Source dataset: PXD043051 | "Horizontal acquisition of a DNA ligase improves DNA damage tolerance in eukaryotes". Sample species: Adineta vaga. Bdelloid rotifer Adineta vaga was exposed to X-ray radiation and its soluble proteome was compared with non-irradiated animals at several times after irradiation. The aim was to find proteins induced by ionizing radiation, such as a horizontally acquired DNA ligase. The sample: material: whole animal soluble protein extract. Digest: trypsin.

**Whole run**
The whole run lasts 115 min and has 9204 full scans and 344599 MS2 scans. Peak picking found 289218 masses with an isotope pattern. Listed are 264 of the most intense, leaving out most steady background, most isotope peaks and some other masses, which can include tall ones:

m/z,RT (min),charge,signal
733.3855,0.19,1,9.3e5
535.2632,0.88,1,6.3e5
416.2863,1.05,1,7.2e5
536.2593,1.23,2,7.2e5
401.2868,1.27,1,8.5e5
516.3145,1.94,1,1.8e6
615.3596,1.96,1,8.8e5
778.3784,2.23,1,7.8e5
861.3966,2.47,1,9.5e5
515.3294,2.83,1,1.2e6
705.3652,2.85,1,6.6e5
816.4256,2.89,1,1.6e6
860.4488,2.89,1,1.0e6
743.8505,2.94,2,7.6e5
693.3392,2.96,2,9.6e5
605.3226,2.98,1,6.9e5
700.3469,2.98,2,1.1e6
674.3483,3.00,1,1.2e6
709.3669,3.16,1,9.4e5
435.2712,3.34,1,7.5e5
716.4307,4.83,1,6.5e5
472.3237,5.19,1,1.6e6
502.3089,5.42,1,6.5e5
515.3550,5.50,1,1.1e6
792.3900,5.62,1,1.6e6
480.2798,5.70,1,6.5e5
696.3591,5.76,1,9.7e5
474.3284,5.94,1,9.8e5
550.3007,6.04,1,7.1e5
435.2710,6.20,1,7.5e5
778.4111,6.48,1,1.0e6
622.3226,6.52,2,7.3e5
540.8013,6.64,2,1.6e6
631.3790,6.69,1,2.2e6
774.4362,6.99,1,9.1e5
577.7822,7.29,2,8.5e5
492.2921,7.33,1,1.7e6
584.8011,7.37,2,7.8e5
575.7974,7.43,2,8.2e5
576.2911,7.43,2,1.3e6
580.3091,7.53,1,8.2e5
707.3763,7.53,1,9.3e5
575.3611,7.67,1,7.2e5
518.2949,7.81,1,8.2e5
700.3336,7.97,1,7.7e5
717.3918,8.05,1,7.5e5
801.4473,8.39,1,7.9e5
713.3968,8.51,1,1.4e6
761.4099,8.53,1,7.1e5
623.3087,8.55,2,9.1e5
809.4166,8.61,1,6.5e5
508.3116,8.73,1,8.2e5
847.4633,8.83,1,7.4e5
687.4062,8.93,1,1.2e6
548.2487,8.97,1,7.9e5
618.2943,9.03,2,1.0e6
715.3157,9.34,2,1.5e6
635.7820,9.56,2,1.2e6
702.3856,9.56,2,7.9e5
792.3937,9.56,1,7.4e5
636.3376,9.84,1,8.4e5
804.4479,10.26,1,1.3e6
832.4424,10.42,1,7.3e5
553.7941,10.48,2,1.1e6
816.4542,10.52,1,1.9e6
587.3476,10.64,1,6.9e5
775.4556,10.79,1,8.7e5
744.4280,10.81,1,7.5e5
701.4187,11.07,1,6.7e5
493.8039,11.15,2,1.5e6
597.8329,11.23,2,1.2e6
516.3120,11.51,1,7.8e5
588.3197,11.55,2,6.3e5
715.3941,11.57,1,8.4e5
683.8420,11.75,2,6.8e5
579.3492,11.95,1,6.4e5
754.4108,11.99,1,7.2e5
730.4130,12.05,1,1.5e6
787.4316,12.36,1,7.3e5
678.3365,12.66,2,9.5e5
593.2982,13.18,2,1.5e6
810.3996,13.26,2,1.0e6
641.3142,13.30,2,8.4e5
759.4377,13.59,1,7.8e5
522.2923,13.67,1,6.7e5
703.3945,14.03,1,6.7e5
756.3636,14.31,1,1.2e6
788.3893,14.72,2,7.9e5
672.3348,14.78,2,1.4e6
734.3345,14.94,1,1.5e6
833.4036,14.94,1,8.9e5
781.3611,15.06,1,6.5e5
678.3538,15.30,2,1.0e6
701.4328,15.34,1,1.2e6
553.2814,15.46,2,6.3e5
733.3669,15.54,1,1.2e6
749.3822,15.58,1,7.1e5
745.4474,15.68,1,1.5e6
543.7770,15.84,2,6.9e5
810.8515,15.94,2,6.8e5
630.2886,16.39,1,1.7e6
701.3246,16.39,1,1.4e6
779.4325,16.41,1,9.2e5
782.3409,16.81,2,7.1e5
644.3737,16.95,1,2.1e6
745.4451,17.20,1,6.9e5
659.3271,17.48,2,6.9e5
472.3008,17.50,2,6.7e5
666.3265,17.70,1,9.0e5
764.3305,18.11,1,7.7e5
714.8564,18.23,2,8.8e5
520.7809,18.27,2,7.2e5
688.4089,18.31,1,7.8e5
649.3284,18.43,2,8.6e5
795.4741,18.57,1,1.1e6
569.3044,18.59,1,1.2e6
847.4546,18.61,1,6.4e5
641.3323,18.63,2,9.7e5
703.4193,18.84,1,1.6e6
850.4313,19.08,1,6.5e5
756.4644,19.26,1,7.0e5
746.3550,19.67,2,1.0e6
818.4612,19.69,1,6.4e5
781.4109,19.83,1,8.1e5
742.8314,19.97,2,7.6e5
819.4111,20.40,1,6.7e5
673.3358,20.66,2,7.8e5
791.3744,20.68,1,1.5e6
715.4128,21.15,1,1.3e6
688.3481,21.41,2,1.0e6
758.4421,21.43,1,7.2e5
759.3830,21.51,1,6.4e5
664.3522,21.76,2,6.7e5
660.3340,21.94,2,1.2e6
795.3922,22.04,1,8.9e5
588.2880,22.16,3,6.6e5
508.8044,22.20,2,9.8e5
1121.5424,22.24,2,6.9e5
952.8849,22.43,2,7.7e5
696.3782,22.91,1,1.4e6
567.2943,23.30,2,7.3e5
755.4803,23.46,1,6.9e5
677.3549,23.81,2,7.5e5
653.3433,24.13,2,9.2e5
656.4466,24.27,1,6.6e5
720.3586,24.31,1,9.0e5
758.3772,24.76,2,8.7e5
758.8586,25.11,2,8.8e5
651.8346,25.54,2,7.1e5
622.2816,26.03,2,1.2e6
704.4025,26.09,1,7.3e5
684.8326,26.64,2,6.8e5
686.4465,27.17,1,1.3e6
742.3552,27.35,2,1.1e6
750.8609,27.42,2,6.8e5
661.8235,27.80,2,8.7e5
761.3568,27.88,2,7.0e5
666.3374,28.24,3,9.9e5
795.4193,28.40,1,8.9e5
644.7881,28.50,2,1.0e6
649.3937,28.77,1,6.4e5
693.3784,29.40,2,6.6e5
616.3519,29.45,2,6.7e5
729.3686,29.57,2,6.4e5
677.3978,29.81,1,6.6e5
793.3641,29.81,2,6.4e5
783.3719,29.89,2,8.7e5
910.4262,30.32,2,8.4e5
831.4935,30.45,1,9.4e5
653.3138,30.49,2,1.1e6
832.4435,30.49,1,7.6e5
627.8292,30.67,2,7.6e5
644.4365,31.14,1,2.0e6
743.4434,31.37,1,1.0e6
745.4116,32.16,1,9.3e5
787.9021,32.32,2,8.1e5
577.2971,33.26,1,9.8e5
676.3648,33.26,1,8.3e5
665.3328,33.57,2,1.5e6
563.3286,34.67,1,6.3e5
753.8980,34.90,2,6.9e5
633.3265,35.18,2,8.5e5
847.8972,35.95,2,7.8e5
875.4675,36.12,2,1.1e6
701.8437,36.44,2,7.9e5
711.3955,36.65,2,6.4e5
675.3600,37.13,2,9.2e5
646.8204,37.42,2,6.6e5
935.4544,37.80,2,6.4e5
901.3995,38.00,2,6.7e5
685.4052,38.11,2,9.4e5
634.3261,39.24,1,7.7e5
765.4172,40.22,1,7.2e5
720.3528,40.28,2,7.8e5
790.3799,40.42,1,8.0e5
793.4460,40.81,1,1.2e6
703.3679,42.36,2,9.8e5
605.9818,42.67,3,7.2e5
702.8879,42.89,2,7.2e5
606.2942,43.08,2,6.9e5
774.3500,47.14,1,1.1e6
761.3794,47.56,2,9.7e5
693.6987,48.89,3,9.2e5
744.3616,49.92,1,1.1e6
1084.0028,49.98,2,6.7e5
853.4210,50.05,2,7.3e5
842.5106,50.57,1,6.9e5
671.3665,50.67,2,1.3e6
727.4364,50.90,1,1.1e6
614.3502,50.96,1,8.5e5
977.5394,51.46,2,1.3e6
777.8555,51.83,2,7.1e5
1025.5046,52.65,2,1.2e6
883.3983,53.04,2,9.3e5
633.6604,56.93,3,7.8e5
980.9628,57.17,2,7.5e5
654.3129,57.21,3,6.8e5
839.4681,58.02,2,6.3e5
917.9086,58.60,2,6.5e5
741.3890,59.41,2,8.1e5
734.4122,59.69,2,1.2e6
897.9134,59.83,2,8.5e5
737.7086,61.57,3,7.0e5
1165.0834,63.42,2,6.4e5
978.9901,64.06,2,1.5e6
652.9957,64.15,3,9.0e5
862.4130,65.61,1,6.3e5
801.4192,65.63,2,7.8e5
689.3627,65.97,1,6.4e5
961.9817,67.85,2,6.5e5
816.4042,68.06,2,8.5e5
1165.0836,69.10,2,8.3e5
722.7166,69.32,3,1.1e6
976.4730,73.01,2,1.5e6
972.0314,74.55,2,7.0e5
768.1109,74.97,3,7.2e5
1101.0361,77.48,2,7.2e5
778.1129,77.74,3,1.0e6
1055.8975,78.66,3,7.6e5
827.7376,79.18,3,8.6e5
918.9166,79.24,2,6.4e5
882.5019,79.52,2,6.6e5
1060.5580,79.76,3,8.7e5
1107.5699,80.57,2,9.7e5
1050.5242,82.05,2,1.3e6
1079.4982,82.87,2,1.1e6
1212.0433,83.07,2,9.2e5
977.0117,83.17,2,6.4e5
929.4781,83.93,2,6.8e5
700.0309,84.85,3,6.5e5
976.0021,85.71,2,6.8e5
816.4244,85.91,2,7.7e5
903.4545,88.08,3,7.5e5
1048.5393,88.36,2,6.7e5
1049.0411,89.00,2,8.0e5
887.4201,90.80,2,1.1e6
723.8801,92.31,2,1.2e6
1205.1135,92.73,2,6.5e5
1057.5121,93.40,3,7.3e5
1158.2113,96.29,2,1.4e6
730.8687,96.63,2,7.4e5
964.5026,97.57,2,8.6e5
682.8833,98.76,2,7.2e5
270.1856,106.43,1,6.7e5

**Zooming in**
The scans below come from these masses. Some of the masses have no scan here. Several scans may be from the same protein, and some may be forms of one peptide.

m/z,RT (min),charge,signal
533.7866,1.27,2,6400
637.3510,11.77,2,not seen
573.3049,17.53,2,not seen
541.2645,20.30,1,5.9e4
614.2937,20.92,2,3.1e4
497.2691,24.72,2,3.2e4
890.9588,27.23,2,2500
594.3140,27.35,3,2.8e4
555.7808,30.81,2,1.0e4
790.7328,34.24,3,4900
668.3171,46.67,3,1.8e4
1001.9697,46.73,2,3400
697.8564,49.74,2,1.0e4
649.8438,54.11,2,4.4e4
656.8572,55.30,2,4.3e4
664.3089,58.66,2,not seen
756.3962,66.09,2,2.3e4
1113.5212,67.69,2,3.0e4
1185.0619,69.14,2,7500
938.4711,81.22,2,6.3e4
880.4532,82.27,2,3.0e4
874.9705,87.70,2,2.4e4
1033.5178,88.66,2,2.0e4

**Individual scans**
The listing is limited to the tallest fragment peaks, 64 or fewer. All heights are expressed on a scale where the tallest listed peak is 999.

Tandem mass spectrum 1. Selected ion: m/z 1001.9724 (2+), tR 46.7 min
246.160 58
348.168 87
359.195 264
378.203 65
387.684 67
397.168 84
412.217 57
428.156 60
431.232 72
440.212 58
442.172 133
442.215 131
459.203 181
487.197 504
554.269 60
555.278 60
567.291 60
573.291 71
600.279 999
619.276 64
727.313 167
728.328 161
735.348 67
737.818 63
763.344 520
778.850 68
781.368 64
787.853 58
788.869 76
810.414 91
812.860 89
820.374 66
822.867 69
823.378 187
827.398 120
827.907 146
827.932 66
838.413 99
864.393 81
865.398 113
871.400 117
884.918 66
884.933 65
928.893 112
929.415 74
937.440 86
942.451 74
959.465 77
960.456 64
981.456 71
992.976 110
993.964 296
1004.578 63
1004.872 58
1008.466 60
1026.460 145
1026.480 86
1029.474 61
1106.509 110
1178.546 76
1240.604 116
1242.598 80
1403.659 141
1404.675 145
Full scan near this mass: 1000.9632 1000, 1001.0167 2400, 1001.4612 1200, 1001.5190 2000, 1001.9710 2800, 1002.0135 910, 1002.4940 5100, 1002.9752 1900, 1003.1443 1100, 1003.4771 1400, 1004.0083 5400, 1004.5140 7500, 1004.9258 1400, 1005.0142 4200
Annotation:
* 359.195 = y3
* 378.203 = internal IYT
* 412.217 = y4-18
* 440.212 = y8-18^2+
* 487.197 = b4
* 567.291 = y5
* 600.279 = b5
* 727.313 = y6
* 735.348 = a6
* 763.344 = b6
* 822.867 = b14^2+
* 827.398 = y14^2+
* 827.907 = y14^2+ isotope
* 864.393 = b7
* 871.400 = b15^2+
* 884.918 = y15^2+
* 959.465 = b8-18
* 992.976 = prec-18^2+
* 1008.466 = y9-18
* 1026.460 = y9
* 1106.509 = b9
* 1240.604 = y11
* 1403.659 = y12
* 1404.675 = y12 isotope
Possible sequences:
1. SFDHIYTIEAVC(cam)HAPDK - 0.99

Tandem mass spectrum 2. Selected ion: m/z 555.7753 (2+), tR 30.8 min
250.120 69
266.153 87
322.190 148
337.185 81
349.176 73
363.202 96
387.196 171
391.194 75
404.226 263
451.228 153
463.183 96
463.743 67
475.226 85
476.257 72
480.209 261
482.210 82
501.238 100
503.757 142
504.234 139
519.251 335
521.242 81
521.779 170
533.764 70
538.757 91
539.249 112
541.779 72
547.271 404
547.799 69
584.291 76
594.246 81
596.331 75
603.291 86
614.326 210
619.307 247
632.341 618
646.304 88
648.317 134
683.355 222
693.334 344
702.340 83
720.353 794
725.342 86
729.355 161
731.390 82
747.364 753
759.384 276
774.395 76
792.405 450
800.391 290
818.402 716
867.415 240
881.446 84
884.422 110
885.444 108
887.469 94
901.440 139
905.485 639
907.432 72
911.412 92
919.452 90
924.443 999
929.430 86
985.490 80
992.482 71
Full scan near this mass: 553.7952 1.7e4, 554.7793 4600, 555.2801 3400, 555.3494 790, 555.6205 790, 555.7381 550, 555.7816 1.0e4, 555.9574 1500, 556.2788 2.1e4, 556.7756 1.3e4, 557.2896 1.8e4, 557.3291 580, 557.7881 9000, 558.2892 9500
Annotation:
* 363.202 = a4
* 391.194 = b4
* 547.271 = prec-17^2+
* 619.307 = y5
* 702.340 = b7-18
* 720.353 = b7
* 867.415 = y7
* 907.432 = y8-17
* 924.443 = y8
Possible sequences:
1. SVGFTVEESR - 0.85

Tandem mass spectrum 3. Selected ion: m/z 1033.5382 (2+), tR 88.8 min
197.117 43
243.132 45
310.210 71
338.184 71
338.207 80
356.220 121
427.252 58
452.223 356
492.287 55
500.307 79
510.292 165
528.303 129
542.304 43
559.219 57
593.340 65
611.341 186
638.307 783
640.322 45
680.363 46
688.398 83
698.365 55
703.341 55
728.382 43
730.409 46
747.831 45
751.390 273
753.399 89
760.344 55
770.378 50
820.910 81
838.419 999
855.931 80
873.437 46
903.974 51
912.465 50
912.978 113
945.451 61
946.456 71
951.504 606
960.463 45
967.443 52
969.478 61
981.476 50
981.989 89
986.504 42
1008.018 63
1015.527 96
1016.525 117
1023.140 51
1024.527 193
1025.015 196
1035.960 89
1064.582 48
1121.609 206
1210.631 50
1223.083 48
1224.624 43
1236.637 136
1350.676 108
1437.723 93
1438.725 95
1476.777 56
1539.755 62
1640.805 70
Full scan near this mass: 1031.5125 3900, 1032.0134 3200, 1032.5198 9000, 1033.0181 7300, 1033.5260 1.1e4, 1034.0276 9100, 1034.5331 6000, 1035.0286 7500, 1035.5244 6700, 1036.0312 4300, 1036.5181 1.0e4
Annotation:
* 243.132 = b2
* 338.184 = y2
* 338.207 = b3-18
* 356.220 = b3
* 427.252 = b4
* 452.223 = y3
* 500.307 = a5
* 510.292 = b5-18
* 528.303 = b5
* 611.341 = b6-18
* 638.307 = y4
* 698.365 = b7-18
* 751.390 = y5
* 838.419 = y6
* 855.931 = y15^2+
* 912.465 = y16^2+
* 945.451 = b9
* 946.456 = b9 isotope
* 951.504 = y7
* 1024.527 = prec-18^2+
* 1025.015 = prec-17^2+
* 1064.582 = y8
* 1121.609 = y9
* 1210.631 = b12-18
* 1236.637 = y10
* 1350.676 = y11
* 1437.723 = y12
* 1438.725 = y12 isotope
Possible sequences:
1. ELIATTSNDGLLSLWNYR - 0.99

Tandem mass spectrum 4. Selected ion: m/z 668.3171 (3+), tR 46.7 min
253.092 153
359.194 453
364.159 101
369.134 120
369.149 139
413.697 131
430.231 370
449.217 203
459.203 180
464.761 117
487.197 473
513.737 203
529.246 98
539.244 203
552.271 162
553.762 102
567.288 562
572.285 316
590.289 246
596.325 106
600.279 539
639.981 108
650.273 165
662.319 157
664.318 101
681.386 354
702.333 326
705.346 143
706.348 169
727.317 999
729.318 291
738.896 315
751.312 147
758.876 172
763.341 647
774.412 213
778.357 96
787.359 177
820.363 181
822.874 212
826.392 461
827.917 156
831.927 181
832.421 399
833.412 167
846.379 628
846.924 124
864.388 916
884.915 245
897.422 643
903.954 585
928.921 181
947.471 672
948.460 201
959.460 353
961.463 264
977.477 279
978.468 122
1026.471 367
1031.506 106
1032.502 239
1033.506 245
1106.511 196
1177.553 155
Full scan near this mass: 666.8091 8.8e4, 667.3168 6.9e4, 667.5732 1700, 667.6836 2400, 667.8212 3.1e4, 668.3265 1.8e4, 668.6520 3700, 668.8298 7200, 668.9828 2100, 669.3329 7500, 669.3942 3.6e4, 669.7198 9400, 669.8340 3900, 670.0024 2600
Same neutral mass as scan 1, in a different charge state and at about the same time. The peaks in common include that scan's b7, b9, b14^2+, y3, y5, y6, y9 and y15^2+.
Annotation:
* 253.092 = internal DH
* 359.194 = y3
* 364.159 = y6^2+
* 369.134 = internal C(cam)HA
* 413.697 = y7^2+
* 430.231 = y4
* 449.217 = y8^2+
* 487.197 = b4
* 513.737 = y9^2+
* 553.762 = b9^2+
* 567.288 = y5
* 572.285 = a5
* 600.279 = b5
* 662.319 = prec-18^3+
* 702.333 = y12^2+
* 727.317 = y6
* 758.876 = y13^2+
* 763.341 = b6
* 778.357 = b13-18^2+
* 787.359 = b13^2+
* 822.874 = b14^2+
* 826.392 = y7
* 846.379 = b7-18
* 864.388 = b7
* 884.915 = y15^2+
* 897.422 = y8
* 928.921 = b16^2+
* 959.460 = b8-18
* 977.477 = b8
* 1026.471 = y9
* 1106.511 = b9
* 1177.553 = b10
Possible sequences:
1. SFDHIYTIEAVC(cam)HAPDK - 0.99

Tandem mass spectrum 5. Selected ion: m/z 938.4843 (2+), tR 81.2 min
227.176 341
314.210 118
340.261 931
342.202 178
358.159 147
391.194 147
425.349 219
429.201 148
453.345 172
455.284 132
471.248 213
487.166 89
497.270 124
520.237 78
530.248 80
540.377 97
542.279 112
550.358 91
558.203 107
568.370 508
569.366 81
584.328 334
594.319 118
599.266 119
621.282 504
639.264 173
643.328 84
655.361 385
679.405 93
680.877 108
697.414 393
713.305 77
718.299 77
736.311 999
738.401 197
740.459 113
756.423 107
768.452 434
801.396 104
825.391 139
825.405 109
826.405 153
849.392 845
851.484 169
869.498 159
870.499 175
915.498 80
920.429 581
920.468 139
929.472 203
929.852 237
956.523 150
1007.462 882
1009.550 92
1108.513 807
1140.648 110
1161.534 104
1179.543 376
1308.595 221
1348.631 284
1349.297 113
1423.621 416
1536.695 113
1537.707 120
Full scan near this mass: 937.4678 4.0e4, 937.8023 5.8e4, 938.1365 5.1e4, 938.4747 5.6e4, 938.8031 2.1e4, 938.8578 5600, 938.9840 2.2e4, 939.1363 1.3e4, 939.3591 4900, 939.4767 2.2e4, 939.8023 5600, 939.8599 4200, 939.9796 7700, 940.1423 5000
Annotation:
* 227.176 = b2
* 340.261 = b3
* 342.202 = internal LLD
* 358.159 = internal LDE
* 391.194 = y3
* 425.349 = a4
* 429.201 = internal LDEA
* 453.345 = b4
* 455.284 = internal LLLD
* 471.248 = internal LLDE
* 520.237 = y4
* 540.377 = a5
* 550.358 = b5-18
* 568.370 = b5
* 621.282 = y5
* 679.405 = b6-18
* 697.414 = b6
* 718.299 = y6-18
* 736.311 = y6
* 740.459 = a7
* 768.452 = b7
* 825.391 = y15^2+
* 849.392 = y7
* 851.484 = b8-18
* 869.498 = b8
* 870.499 = b8 isotope
* 920.429 = y8
* 929.472 = prec-18^2+
* 956.523 = b9
* 1007.462 = y9
* 1009.550 = b10-18
* 1108.513 = y10
* 1140.648 = b11
* 1161.534 = y11-18
* 1179.543 = y11
* 1308.595 = y12
* 1423.621 = y13
* 1536.695 = y14
* 1537.707 = y14 isotope
Possible sequences:
1. ILLLDEATSALDTESER - 0.99

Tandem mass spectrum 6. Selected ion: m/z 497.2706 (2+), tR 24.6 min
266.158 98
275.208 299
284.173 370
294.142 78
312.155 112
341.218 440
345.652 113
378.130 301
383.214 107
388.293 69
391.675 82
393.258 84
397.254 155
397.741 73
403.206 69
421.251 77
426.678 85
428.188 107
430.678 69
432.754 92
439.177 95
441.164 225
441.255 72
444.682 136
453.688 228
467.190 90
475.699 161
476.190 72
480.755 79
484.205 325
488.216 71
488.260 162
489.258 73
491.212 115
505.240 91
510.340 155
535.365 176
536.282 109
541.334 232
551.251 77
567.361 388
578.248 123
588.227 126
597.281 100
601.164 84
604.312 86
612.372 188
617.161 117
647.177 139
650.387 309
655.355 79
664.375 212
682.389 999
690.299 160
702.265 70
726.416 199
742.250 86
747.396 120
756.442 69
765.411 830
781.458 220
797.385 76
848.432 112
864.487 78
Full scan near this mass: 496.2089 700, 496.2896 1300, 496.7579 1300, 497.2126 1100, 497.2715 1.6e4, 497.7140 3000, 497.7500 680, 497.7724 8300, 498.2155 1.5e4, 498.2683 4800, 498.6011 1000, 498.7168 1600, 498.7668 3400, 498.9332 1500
Annotation: none made
Possible sequences: no reliable match

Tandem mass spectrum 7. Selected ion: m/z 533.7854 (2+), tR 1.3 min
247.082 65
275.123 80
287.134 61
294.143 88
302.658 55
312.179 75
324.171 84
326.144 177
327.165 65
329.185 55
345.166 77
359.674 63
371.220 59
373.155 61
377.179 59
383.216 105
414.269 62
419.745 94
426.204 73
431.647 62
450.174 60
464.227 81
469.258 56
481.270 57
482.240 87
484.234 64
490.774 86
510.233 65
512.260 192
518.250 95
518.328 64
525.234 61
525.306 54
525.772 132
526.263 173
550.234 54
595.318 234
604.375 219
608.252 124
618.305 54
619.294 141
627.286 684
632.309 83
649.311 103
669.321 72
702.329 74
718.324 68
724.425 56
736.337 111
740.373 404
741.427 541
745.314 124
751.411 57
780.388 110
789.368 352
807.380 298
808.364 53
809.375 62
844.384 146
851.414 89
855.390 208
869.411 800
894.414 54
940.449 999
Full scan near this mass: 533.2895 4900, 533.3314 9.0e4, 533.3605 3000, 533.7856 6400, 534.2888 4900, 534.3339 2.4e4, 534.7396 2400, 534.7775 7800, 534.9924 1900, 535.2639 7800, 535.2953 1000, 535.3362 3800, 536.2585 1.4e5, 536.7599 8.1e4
Annotation:
* 326.144 = b3
* 359.674 = b7-18^2+
* 371.220 = y7^2+
* 481.270 = y9-18^2+
* 550.234 = b5
* 604.375 = y6
* 649.311 = b6
* 718.324 = b7-18
* 736.337 = b7
* 741.427 = y7
* 789.368 = b8-18
* 807.380 = b8
Possible sequences:
1. STHHSVSALK - 0.80

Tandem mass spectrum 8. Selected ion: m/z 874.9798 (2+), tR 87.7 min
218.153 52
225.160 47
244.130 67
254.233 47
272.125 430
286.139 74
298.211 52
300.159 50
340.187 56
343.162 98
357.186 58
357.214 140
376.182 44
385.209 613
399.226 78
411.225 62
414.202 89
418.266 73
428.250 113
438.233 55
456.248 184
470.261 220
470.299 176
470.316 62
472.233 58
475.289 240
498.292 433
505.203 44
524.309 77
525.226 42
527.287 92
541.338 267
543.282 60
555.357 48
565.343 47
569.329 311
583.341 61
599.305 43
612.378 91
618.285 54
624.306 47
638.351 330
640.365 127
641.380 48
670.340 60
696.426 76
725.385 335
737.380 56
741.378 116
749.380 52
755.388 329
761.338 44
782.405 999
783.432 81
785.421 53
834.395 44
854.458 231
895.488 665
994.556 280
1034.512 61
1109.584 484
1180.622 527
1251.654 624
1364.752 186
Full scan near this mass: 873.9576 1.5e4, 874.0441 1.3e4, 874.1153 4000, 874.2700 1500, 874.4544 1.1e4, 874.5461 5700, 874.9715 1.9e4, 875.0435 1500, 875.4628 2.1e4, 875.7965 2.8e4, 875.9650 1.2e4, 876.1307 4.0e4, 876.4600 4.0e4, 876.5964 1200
Annotation:
* 218.153 = y2
* 244.130 = a3
* 272.125 = b3
* 286.139 = internal ADV
* 298.211 = internal ILA
* 357.214 = a4
* 385.209 = b4
* 399.226 = internal ADVL
* 418.266 = y4
* 470.299 = a5
* 475.289 = y5
* 498.292 = b5
* 541.338 = a6
* 569.329 = b6
* 638.351 = y6
* 640.365 = b7
* 725.385 = y7
* 737.380 = b8-18
* 755.388 = b8
* 782.405 = y8
* 854.458 = b9
* 895.488 = y9
* 994.556 = y10
* 1109.584 = y11
* 1180.622 = y12
* 1251.654 = y13
* 1364.752 = y14
Possible sequences:
1. DGVILAADVLGSYGSLAK - 0.99

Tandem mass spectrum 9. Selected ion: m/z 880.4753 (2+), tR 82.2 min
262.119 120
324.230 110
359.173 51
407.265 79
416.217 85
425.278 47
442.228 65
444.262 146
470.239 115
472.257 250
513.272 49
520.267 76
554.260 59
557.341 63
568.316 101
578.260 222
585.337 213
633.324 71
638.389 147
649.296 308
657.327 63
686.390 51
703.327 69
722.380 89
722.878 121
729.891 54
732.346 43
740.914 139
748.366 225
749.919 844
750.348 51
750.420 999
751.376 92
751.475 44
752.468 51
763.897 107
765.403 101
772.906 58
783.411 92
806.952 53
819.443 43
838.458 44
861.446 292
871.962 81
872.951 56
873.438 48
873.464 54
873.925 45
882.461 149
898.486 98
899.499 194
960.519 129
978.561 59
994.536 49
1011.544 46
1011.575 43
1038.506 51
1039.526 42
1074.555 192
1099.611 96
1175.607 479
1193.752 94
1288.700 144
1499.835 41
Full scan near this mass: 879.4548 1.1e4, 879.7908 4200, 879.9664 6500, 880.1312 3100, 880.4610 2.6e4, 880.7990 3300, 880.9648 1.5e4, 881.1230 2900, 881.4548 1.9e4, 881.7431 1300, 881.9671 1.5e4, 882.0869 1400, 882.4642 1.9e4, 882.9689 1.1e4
Annotation:
* 262.119 = b2
* 324.230 = internal PLL
* 359.173 = b3
* 425.278 = internal PLLT
* 444.262 = a4
* 472.257 = b4
* 557.341 = a5
* 568.316 = b5-17
* 578.260 = y5
* 585.337 = b5
* 638.389 = internal PLLTNV
* 649.296 = y6
* 686.390 = b6
* 740.914 = y14-18^2+
* 748.366 = y7
* 749.919 = y14^2+
* 750.420 = y14^2+ isotope
* 783.411 = b7-17
* 806.952 = y15^2+
* 861.446 = y8
* 871.962 = prec-17^2+
* 882.461 = b8-17
* 899.499 = b8
* 960.519 = y9
* 1074.555 = y10
* 1175.607 = y11
* 1288.700 = y12
Possible sequences:
1. FNPLLTNVIVAGMENK - 0.99

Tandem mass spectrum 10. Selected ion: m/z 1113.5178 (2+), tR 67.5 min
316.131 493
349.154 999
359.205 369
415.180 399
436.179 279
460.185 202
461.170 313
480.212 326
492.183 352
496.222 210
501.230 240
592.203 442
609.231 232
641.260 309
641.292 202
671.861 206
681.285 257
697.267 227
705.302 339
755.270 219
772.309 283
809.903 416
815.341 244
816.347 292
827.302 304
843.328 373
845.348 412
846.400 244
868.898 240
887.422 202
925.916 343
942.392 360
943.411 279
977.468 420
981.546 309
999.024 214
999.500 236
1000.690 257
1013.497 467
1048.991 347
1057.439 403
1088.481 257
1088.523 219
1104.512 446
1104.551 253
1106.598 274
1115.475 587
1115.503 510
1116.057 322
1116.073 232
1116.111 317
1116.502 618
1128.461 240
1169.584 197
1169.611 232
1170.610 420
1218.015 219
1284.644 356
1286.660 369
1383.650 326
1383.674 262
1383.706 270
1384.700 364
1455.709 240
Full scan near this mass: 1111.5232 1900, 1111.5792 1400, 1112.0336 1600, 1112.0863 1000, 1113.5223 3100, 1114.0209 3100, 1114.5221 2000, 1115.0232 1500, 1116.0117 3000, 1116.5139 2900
Annotation:
* 359.205 = y3
* 461.170 = b4-18
* 755.270 = b6-18
* 925.916 = b16-17^2+
* 999.500 = y8
* 1013.497 = y17^2+
* 1048.991 = y18^2+
* 1057.439 = b9
* 1104.512 = prec-18^2+
* 1169.611 = y10
Possible sequences:
1. EAYDM(ox)FAVNGILFNHESPR - 0.90

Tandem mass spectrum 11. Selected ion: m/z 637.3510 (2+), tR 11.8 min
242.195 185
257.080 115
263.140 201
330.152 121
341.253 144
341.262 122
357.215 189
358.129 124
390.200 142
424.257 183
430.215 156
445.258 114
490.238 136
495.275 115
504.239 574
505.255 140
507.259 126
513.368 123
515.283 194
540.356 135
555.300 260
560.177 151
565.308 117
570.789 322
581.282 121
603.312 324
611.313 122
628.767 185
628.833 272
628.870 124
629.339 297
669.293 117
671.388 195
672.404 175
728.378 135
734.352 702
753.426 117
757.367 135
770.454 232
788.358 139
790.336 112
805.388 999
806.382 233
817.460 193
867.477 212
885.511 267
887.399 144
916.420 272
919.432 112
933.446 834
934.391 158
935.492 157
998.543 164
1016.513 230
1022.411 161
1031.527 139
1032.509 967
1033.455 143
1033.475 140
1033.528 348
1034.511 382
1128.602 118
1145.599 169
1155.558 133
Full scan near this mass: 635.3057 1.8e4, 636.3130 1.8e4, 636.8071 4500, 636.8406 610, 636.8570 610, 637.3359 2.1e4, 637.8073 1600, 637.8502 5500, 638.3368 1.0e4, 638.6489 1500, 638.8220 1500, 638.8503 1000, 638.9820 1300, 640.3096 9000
Annotation:
* 341.253 = b3
* 390.200 = y3
* 430.215 = internal VQAM
* 504.239 = y4
* 540.356 = b5
* 555.300 = b10-18^2+
* 603.312 = y5
* 628.833 = prec-17^2+
* 629.339 = prec-17^2+ isotope
* 671.388 = b6
* 734.352 = y6
* 753.426 = b7-17
* 770.454 = b7
* 788.358 = y7-17
* 805.388 = y7
* 867.477 = b8-17
* 916.420 = y8-17
* 933.446 = y8
* 998.543 = b9
* 1032.509 = y9
* 1145.599 = y10
Possible sequences:
1. KIVQAMVNNEK - 0.99

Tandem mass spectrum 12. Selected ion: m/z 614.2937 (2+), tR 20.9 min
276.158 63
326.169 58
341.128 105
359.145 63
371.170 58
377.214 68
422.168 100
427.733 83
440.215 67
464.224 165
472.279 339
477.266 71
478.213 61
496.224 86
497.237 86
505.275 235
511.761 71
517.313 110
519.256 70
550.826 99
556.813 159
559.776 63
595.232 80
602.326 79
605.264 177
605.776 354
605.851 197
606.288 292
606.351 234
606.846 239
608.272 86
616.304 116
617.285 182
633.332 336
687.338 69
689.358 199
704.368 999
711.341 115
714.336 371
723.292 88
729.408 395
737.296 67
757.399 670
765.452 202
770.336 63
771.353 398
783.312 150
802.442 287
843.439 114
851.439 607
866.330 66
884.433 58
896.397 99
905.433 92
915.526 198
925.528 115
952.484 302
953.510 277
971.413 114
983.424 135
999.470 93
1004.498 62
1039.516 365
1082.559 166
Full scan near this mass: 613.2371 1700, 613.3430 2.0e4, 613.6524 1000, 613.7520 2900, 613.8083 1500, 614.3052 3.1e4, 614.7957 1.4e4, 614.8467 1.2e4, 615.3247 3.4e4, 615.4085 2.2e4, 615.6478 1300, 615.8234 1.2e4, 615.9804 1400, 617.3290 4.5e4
Annotation:
* 377.214 = y3
* 505.275 = y4
* 605.776 = prec-17^2+
* 616.304 = y5-17
* 633.332 = y5
* 687.338 = y6-17
* 704.368 = y6
* 851.439 = y7
* 952.484 = y8
* 1039.516 = y9
Possible sequences:
1. GMSTFAQQTTR - 0.99

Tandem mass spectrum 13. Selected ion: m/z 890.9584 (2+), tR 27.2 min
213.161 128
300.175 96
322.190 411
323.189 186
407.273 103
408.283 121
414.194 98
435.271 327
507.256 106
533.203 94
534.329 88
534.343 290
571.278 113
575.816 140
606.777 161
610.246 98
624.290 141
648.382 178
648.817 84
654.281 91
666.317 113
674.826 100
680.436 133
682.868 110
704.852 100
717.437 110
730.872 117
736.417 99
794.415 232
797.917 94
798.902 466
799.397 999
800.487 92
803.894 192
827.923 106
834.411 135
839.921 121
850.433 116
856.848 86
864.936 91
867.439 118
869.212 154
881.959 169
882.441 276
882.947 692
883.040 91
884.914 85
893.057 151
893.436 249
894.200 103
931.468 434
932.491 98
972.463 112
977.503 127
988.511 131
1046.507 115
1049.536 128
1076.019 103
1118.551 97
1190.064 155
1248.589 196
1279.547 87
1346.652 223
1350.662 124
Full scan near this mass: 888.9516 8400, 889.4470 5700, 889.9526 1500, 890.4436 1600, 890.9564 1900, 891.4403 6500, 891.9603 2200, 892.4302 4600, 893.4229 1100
Annotation: none made
Possible sequences: not identified

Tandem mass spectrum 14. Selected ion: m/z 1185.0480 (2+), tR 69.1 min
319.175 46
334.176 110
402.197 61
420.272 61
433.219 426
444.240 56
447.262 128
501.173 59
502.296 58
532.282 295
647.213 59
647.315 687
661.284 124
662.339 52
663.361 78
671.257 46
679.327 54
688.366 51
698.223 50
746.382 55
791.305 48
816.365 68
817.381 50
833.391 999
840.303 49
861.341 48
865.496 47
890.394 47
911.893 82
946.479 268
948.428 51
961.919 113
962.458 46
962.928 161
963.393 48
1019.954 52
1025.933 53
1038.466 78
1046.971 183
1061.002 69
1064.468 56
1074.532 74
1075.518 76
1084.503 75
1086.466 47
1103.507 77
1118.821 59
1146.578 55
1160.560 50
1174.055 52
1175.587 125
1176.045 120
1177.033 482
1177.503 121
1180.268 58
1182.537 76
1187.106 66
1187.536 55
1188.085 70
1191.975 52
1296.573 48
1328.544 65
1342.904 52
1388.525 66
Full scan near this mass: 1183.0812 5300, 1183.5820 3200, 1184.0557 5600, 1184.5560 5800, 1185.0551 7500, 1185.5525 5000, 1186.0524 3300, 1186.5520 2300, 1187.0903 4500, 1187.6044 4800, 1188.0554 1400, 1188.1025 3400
Annotation:
* 319.175 = y3
* 334.176 = b3
* 433.219 = y4
* 447.262 = b4
* 532.282 = y5
* 647.315 = y6
* 662.339 = b6
* 816.365 = y7-17
* 833.391 = y7
* 946.479 = y8
* 961.919 = y16^2+
* 1038.466 = y18-17^2+
* 1046.971 = y18^2+
* 1074.532 = y9
* 1103.507 = y19^2+
* 1175.587 = y10
* 1176.045 = prec-18^2+
* 1177.503 = b10-17
Possible sequences:
1. YLGITNEDC(cam)QTQIWDVNSGR - 0.99

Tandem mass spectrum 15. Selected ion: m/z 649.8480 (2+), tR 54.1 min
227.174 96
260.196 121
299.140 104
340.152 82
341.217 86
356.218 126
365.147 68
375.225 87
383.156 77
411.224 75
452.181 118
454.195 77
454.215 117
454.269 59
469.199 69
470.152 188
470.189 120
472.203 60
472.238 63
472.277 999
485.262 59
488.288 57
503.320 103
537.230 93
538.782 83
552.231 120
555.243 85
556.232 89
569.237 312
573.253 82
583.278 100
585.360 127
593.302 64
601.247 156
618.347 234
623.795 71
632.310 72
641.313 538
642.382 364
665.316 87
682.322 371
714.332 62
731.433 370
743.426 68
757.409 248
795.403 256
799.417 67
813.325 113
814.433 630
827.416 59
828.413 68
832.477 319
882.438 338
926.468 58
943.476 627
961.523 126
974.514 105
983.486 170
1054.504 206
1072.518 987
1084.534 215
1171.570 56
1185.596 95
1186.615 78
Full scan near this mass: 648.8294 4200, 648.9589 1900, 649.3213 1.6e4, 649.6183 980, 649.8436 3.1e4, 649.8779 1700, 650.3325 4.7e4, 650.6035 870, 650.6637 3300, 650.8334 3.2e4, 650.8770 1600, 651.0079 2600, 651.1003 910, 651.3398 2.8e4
Annotation:
* 227.174 = b2
* 260.196 = y2
* 356.218 = b3
* 375.225 = y3
* 454.269 = y4-18
* 472.238 = y9^2+
* 472.277 = y4
* 485.262 = b4
* 585.360 = y5
* 593.302 = y11^2+
* 642.382 = y6
* 714.332 = b7
* 757.409 = y7
* 799.417 = a8
* 814.433 = y8
* 827.416 = b8
* 943.476 = y9
* 1054.504 = y10-18
* 1072.518 = y10
* 1185.596 = y11
Possible sequences:
1. LIEEGDGLPDLK - 0.99

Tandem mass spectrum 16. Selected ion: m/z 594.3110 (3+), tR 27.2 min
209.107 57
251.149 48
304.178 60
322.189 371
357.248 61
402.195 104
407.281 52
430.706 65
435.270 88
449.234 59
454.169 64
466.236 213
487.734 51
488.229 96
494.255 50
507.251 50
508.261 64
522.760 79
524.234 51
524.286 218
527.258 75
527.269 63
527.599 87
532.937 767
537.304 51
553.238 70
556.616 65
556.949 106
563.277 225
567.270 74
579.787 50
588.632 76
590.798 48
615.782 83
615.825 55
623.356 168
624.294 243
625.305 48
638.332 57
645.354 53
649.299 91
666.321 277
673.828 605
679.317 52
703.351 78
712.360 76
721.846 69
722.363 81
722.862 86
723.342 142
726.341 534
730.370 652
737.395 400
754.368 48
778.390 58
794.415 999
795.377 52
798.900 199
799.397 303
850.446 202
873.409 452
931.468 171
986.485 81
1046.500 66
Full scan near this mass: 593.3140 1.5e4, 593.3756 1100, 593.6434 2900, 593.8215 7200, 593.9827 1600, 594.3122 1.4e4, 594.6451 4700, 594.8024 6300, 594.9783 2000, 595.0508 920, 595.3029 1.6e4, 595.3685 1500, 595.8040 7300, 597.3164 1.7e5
Annotation: none made
Possible sequences: no peptide assigned

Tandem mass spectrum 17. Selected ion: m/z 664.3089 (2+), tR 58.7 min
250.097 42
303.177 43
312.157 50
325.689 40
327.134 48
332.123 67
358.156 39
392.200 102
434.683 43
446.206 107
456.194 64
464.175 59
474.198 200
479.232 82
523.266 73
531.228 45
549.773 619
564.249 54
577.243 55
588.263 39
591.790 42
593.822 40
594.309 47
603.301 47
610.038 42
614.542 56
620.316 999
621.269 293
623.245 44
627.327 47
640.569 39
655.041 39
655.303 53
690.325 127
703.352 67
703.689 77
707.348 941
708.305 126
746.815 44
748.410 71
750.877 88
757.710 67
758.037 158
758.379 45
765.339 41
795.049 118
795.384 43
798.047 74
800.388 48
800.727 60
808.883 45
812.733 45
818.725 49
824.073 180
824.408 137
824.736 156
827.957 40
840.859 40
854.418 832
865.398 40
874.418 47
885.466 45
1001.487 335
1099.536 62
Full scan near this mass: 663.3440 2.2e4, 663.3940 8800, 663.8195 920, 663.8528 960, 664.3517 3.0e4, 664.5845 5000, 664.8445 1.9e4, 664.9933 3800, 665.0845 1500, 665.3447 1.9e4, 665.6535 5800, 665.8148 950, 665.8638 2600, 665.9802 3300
Annotation:
* 327.134 = b4
* 392.200 = internal PFF
* 446.206 = a5
* 456.194 = b5-18
* 474.198 = b5
* 479.232 = internal PFFS
* 523.266 = y4
* 549.773 = y9^2+
* 620.316 = y5
* 621.269 = b6
* 655.303 = prec-18^2+
* 690.325 = y6-17
* 707.348 = y6
* 708.305 = b7
* 854.418 = y7
* 1001.487 = y8
Possible sequences:
1. GGDPFFSPSNFR - 0.99

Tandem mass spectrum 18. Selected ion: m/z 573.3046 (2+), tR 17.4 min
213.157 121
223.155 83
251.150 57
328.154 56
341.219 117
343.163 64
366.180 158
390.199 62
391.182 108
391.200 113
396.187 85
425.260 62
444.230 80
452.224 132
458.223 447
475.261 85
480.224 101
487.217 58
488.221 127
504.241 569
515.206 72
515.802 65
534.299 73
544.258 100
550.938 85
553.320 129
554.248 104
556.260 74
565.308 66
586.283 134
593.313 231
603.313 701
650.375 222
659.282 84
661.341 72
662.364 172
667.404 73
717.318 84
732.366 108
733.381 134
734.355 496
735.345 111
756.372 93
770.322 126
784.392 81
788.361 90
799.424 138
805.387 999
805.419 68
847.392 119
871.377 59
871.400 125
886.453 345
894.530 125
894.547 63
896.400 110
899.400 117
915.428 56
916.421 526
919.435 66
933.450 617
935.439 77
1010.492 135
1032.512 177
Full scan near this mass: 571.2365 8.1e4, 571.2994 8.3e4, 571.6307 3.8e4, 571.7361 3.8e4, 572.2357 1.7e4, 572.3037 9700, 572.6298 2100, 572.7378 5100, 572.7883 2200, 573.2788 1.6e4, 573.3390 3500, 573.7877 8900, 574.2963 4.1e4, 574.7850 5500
Relative to scan 11, this peptide measures about 128.09 Da lighter. Shared peaks include that scan's y3, y4, y5, y6, y7, y8 and y9. Shifted by that mass: scan 11's b3 to 213.157 (b2 here).
Annotation:
* 213.157 = b2
* 341.219 = b3
* 390.199 = y3
* 458.223 = y8-18^2+
* 487.217 = y4-17
* 504.241 = y4
* 586.283 = y5-17
* 603.313 = y5
* 717.318 = y6-17
* 734.355 = y6
* 788.361 = y7-17
* 805.387 = y7
* 915.428 = y8-18
* 916.421 = y8-17
* 933.450 = y8
* 1032.512 = y9
Possible sequences:
1. IVQAMVNNEK - 0.99

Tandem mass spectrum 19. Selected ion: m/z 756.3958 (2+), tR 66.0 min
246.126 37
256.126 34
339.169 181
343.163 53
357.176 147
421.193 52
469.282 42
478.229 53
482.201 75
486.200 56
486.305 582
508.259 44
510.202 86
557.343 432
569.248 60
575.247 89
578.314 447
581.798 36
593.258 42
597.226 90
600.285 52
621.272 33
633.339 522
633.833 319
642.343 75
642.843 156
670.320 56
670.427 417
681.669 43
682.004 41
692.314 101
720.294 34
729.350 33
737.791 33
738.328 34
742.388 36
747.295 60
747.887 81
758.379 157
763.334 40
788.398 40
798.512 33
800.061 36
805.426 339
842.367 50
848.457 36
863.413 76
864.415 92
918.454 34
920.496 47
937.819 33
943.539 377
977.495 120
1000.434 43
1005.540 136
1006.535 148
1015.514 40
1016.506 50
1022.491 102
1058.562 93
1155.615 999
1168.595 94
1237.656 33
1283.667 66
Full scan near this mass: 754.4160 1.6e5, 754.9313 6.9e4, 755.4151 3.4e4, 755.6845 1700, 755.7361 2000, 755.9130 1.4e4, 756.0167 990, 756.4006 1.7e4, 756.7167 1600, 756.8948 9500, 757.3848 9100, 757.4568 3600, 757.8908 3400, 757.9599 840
Annotation:
* 339.169 = b3-18
* 357.176 = b3
* 469.282 = y4-17
* 486.200 = internal PDWS
* 486.305 = y4
* 557.343 = y5
* 578.314 = y10^2+
* 633.339 = y11-18^2+
* 633.833 = y11-17^2+
* 642.343 = y11^2+
* 670.320 = internal PDWSLA
* 670.427 = y6
* 747.887 = prec-17^2+
* 842.367 = b7
* 943.539 = y8
* 1058.562 = y9
* 1155.615 = y10
* 1283.667 = y11
Possible sequences:
1. EVQPDWSLAPTLR - 0.99

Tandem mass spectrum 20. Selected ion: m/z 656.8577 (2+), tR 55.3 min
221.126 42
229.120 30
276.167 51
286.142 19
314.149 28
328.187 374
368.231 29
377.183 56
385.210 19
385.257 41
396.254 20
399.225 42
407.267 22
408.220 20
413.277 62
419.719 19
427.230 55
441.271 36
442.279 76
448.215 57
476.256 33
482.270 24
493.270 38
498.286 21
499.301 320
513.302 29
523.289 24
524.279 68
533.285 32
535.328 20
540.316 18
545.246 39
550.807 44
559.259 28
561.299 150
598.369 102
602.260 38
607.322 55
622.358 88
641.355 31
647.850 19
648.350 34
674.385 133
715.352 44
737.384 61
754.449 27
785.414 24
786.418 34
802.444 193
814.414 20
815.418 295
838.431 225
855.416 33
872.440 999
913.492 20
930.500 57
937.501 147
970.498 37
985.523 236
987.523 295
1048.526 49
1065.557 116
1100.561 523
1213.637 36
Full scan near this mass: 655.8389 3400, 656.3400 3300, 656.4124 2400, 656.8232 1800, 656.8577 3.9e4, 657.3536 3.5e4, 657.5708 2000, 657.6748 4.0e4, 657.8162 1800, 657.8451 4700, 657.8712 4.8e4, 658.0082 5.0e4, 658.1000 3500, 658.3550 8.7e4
Annotation:
* 229.120 = internal LD
* 286.142 = internal DLG
* 328.187 = b3
* 368.231 = y3-17
* 385.257 = y3
* 399.225 = internal LDLG
* 408.220 = y8^2+
* 413.277 = a4
* 441.271 = b4
* 442.279 = y4
* 482.270 = y5-17
* 493.270 = y10^2+
* 498.286 = b5
* 499.301 = y5
* 598.369 = y6
* 607.322 = y12^2+
* 647.850 = prec-18^2+
* 648.350 = prec-17^2+
* 715.352 = b7
* 786.418 = a8
* 814.414 = b8
* 815.418 = y8
* 855.416 = y9-17
* 872.440 = y9
* 985.523 = y10
* 1100.561 = y11
* 1213.637 = y12
Possible sequences:
1. VLDLGC(cam)GVGGPLR - 0.50
2. VLDIGC(cam)GVGGPLR - 0.50

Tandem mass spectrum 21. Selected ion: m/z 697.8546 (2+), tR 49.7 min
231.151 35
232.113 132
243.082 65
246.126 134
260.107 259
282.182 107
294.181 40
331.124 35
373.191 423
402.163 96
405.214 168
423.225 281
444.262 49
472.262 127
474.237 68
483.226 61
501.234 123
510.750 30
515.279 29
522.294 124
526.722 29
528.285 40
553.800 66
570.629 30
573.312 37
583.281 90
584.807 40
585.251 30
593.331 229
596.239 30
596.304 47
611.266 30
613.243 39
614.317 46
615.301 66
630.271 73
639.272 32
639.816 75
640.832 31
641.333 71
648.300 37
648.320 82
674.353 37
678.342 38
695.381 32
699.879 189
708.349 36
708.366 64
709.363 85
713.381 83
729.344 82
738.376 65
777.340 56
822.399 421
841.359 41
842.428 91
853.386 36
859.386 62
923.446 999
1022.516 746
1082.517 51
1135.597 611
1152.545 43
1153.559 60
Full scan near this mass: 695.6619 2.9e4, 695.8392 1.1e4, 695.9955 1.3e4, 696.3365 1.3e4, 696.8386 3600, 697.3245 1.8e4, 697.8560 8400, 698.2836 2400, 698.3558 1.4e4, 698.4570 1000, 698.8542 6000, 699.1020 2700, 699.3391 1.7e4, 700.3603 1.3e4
Annotation:
* 232.113 = a2
* 260.107 = b2
* 294.181 = y2
* 331.124 = internal TND
* 373.191 = b3
* 405.214 = y3-18
* 423.225 = y3
* 444.262 = a4
* 472.262 = b4
* 474.237 = internal C(cam)IVT
* 573.312 = b5
* 593.331 = y5
* 648.320 = y11^2+
* 822.399 = y7
* 923.446 = y8
* 1022.516 = y9
* 1135.597 = y10
Possible sequences:
1. VC(cam)IVTNDGIEFK - 0.99

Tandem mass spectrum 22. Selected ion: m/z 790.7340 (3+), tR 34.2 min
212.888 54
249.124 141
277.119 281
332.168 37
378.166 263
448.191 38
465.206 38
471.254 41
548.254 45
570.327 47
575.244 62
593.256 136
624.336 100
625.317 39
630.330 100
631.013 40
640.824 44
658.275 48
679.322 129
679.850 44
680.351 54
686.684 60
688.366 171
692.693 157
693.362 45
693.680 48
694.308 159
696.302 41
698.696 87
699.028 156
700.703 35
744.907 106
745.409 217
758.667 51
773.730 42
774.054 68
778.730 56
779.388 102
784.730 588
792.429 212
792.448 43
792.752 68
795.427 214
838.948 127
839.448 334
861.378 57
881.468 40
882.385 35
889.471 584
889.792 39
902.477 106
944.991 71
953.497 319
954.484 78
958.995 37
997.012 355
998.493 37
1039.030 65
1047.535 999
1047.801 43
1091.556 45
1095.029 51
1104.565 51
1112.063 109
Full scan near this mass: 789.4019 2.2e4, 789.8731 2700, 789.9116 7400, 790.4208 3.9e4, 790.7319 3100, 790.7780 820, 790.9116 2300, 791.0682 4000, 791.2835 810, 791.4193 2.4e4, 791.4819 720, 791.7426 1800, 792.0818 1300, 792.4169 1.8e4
Annotation: none made
Possible sequences: none found

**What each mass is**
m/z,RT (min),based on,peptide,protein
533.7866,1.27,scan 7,STHHSVSALK (uncertain),"Methyltransferase (A0A813MGB7), if the peptide is right"
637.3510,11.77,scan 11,KIVQAMVNNEK,Uncharacterized protein (A0A813QM48)
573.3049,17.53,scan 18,IVQAMVNNEK,Uncharacterized protein (A0A813QM48)
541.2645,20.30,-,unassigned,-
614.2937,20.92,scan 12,GMSTFAQQTTR,WDR19 first beta-propeller domain-containing protein (A0A815JL03)
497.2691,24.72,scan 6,unassigned,-
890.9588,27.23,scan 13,unassigned,-
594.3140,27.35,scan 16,unassigned,-
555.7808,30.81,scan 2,SVGFTVEESR,Methyltransferase (A0A813MGB7)
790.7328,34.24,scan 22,unassigned,-
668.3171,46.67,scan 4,SFDHIYTIEAVC(cam)HAPDK,Methyltransferase (A0A813MGB7)
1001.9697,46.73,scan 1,SFDHIYTIEAVC(cam)HAPDK,Methyltransferase (A0A813MGB7)
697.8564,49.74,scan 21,VC(cam)IVTNDGIEFK,Proteasome subunit beta type-4 (A0A815Q987)
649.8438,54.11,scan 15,LIEEGDGLPDLK,Methyltransferase (A0A813MGB7)
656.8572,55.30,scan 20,VLDLGC(cam)GVGGPLR (I or L uncertain),Methyltransferase (A0A813MGB7)
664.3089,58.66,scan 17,GGDPFFSPSNFR,Methyltransferase (A0A813MGB7)
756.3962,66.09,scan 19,EVQPDWSLAPTLR,Proteasome subunit beta type-4 (A0A815Q987)
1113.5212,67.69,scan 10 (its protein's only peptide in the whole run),EAYDM(ox)FAVNGILFNHESPR,"GDP-mannose 4,6-dehydratase (A0A819RM71) (rests on one peptide)"
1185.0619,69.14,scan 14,YLGITNEDC(cam)QTQIWDVNSGR,WDR19 first beta-propeller domain-containing protein (A0A815JL03)
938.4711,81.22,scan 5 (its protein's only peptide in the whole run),ILLLDEATSALDTESER,Uncharacterized protein (A0A814BDY7) (rests on one peptide)
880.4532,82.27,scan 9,FNPLLTNVIVAGMENK,Proteasome subunit beta type-4 (A0A815Q987)
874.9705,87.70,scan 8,DGVILAADVLGSYGSLAK,Proteasome subunit beta type-4 (A0A815Q987)
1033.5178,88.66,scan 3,ELIATTSNDGLLSLWNYR,a variant or close relative of WDR19 first beta-propeller domain-containing protein (A0A815JL03)

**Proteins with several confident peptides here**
- Scans 1, 2, 4, 15, 17 and 20: 5 peptides of Methyltransferase (EDS130_LOCUS161, A0A813MGB7, Adineta ricciae). These scans cover residues 95-107, 155-171, 212-223, 234-243 and 258-269 of its 329 residues. Scan 7 may belong here too.
- Scans 3, 12 and 14: 3 peptides of WDR19 first beta-propeller domain-containing protein (EDS130_LOCUS35014, A0A815JL03, Adineta ricciae) or of its close relatives.
- Scans 8, 9, 19 and 21: 4 peptides of Proteasome subunit beta type-4 (XAT740_LOCUS37378, A0A815Q987, Adineta ricciae). These scans cover residues 496-513, 581-596, 667-678 and 681-693 of its 696 residues.
- Scans 11 and 18: 2 peptides of Uncharacterized protein (EDS130_LOCUS3201, A0A813QM48, Adineta ricciae). These scans cover residues 55-65 of its 72 residues.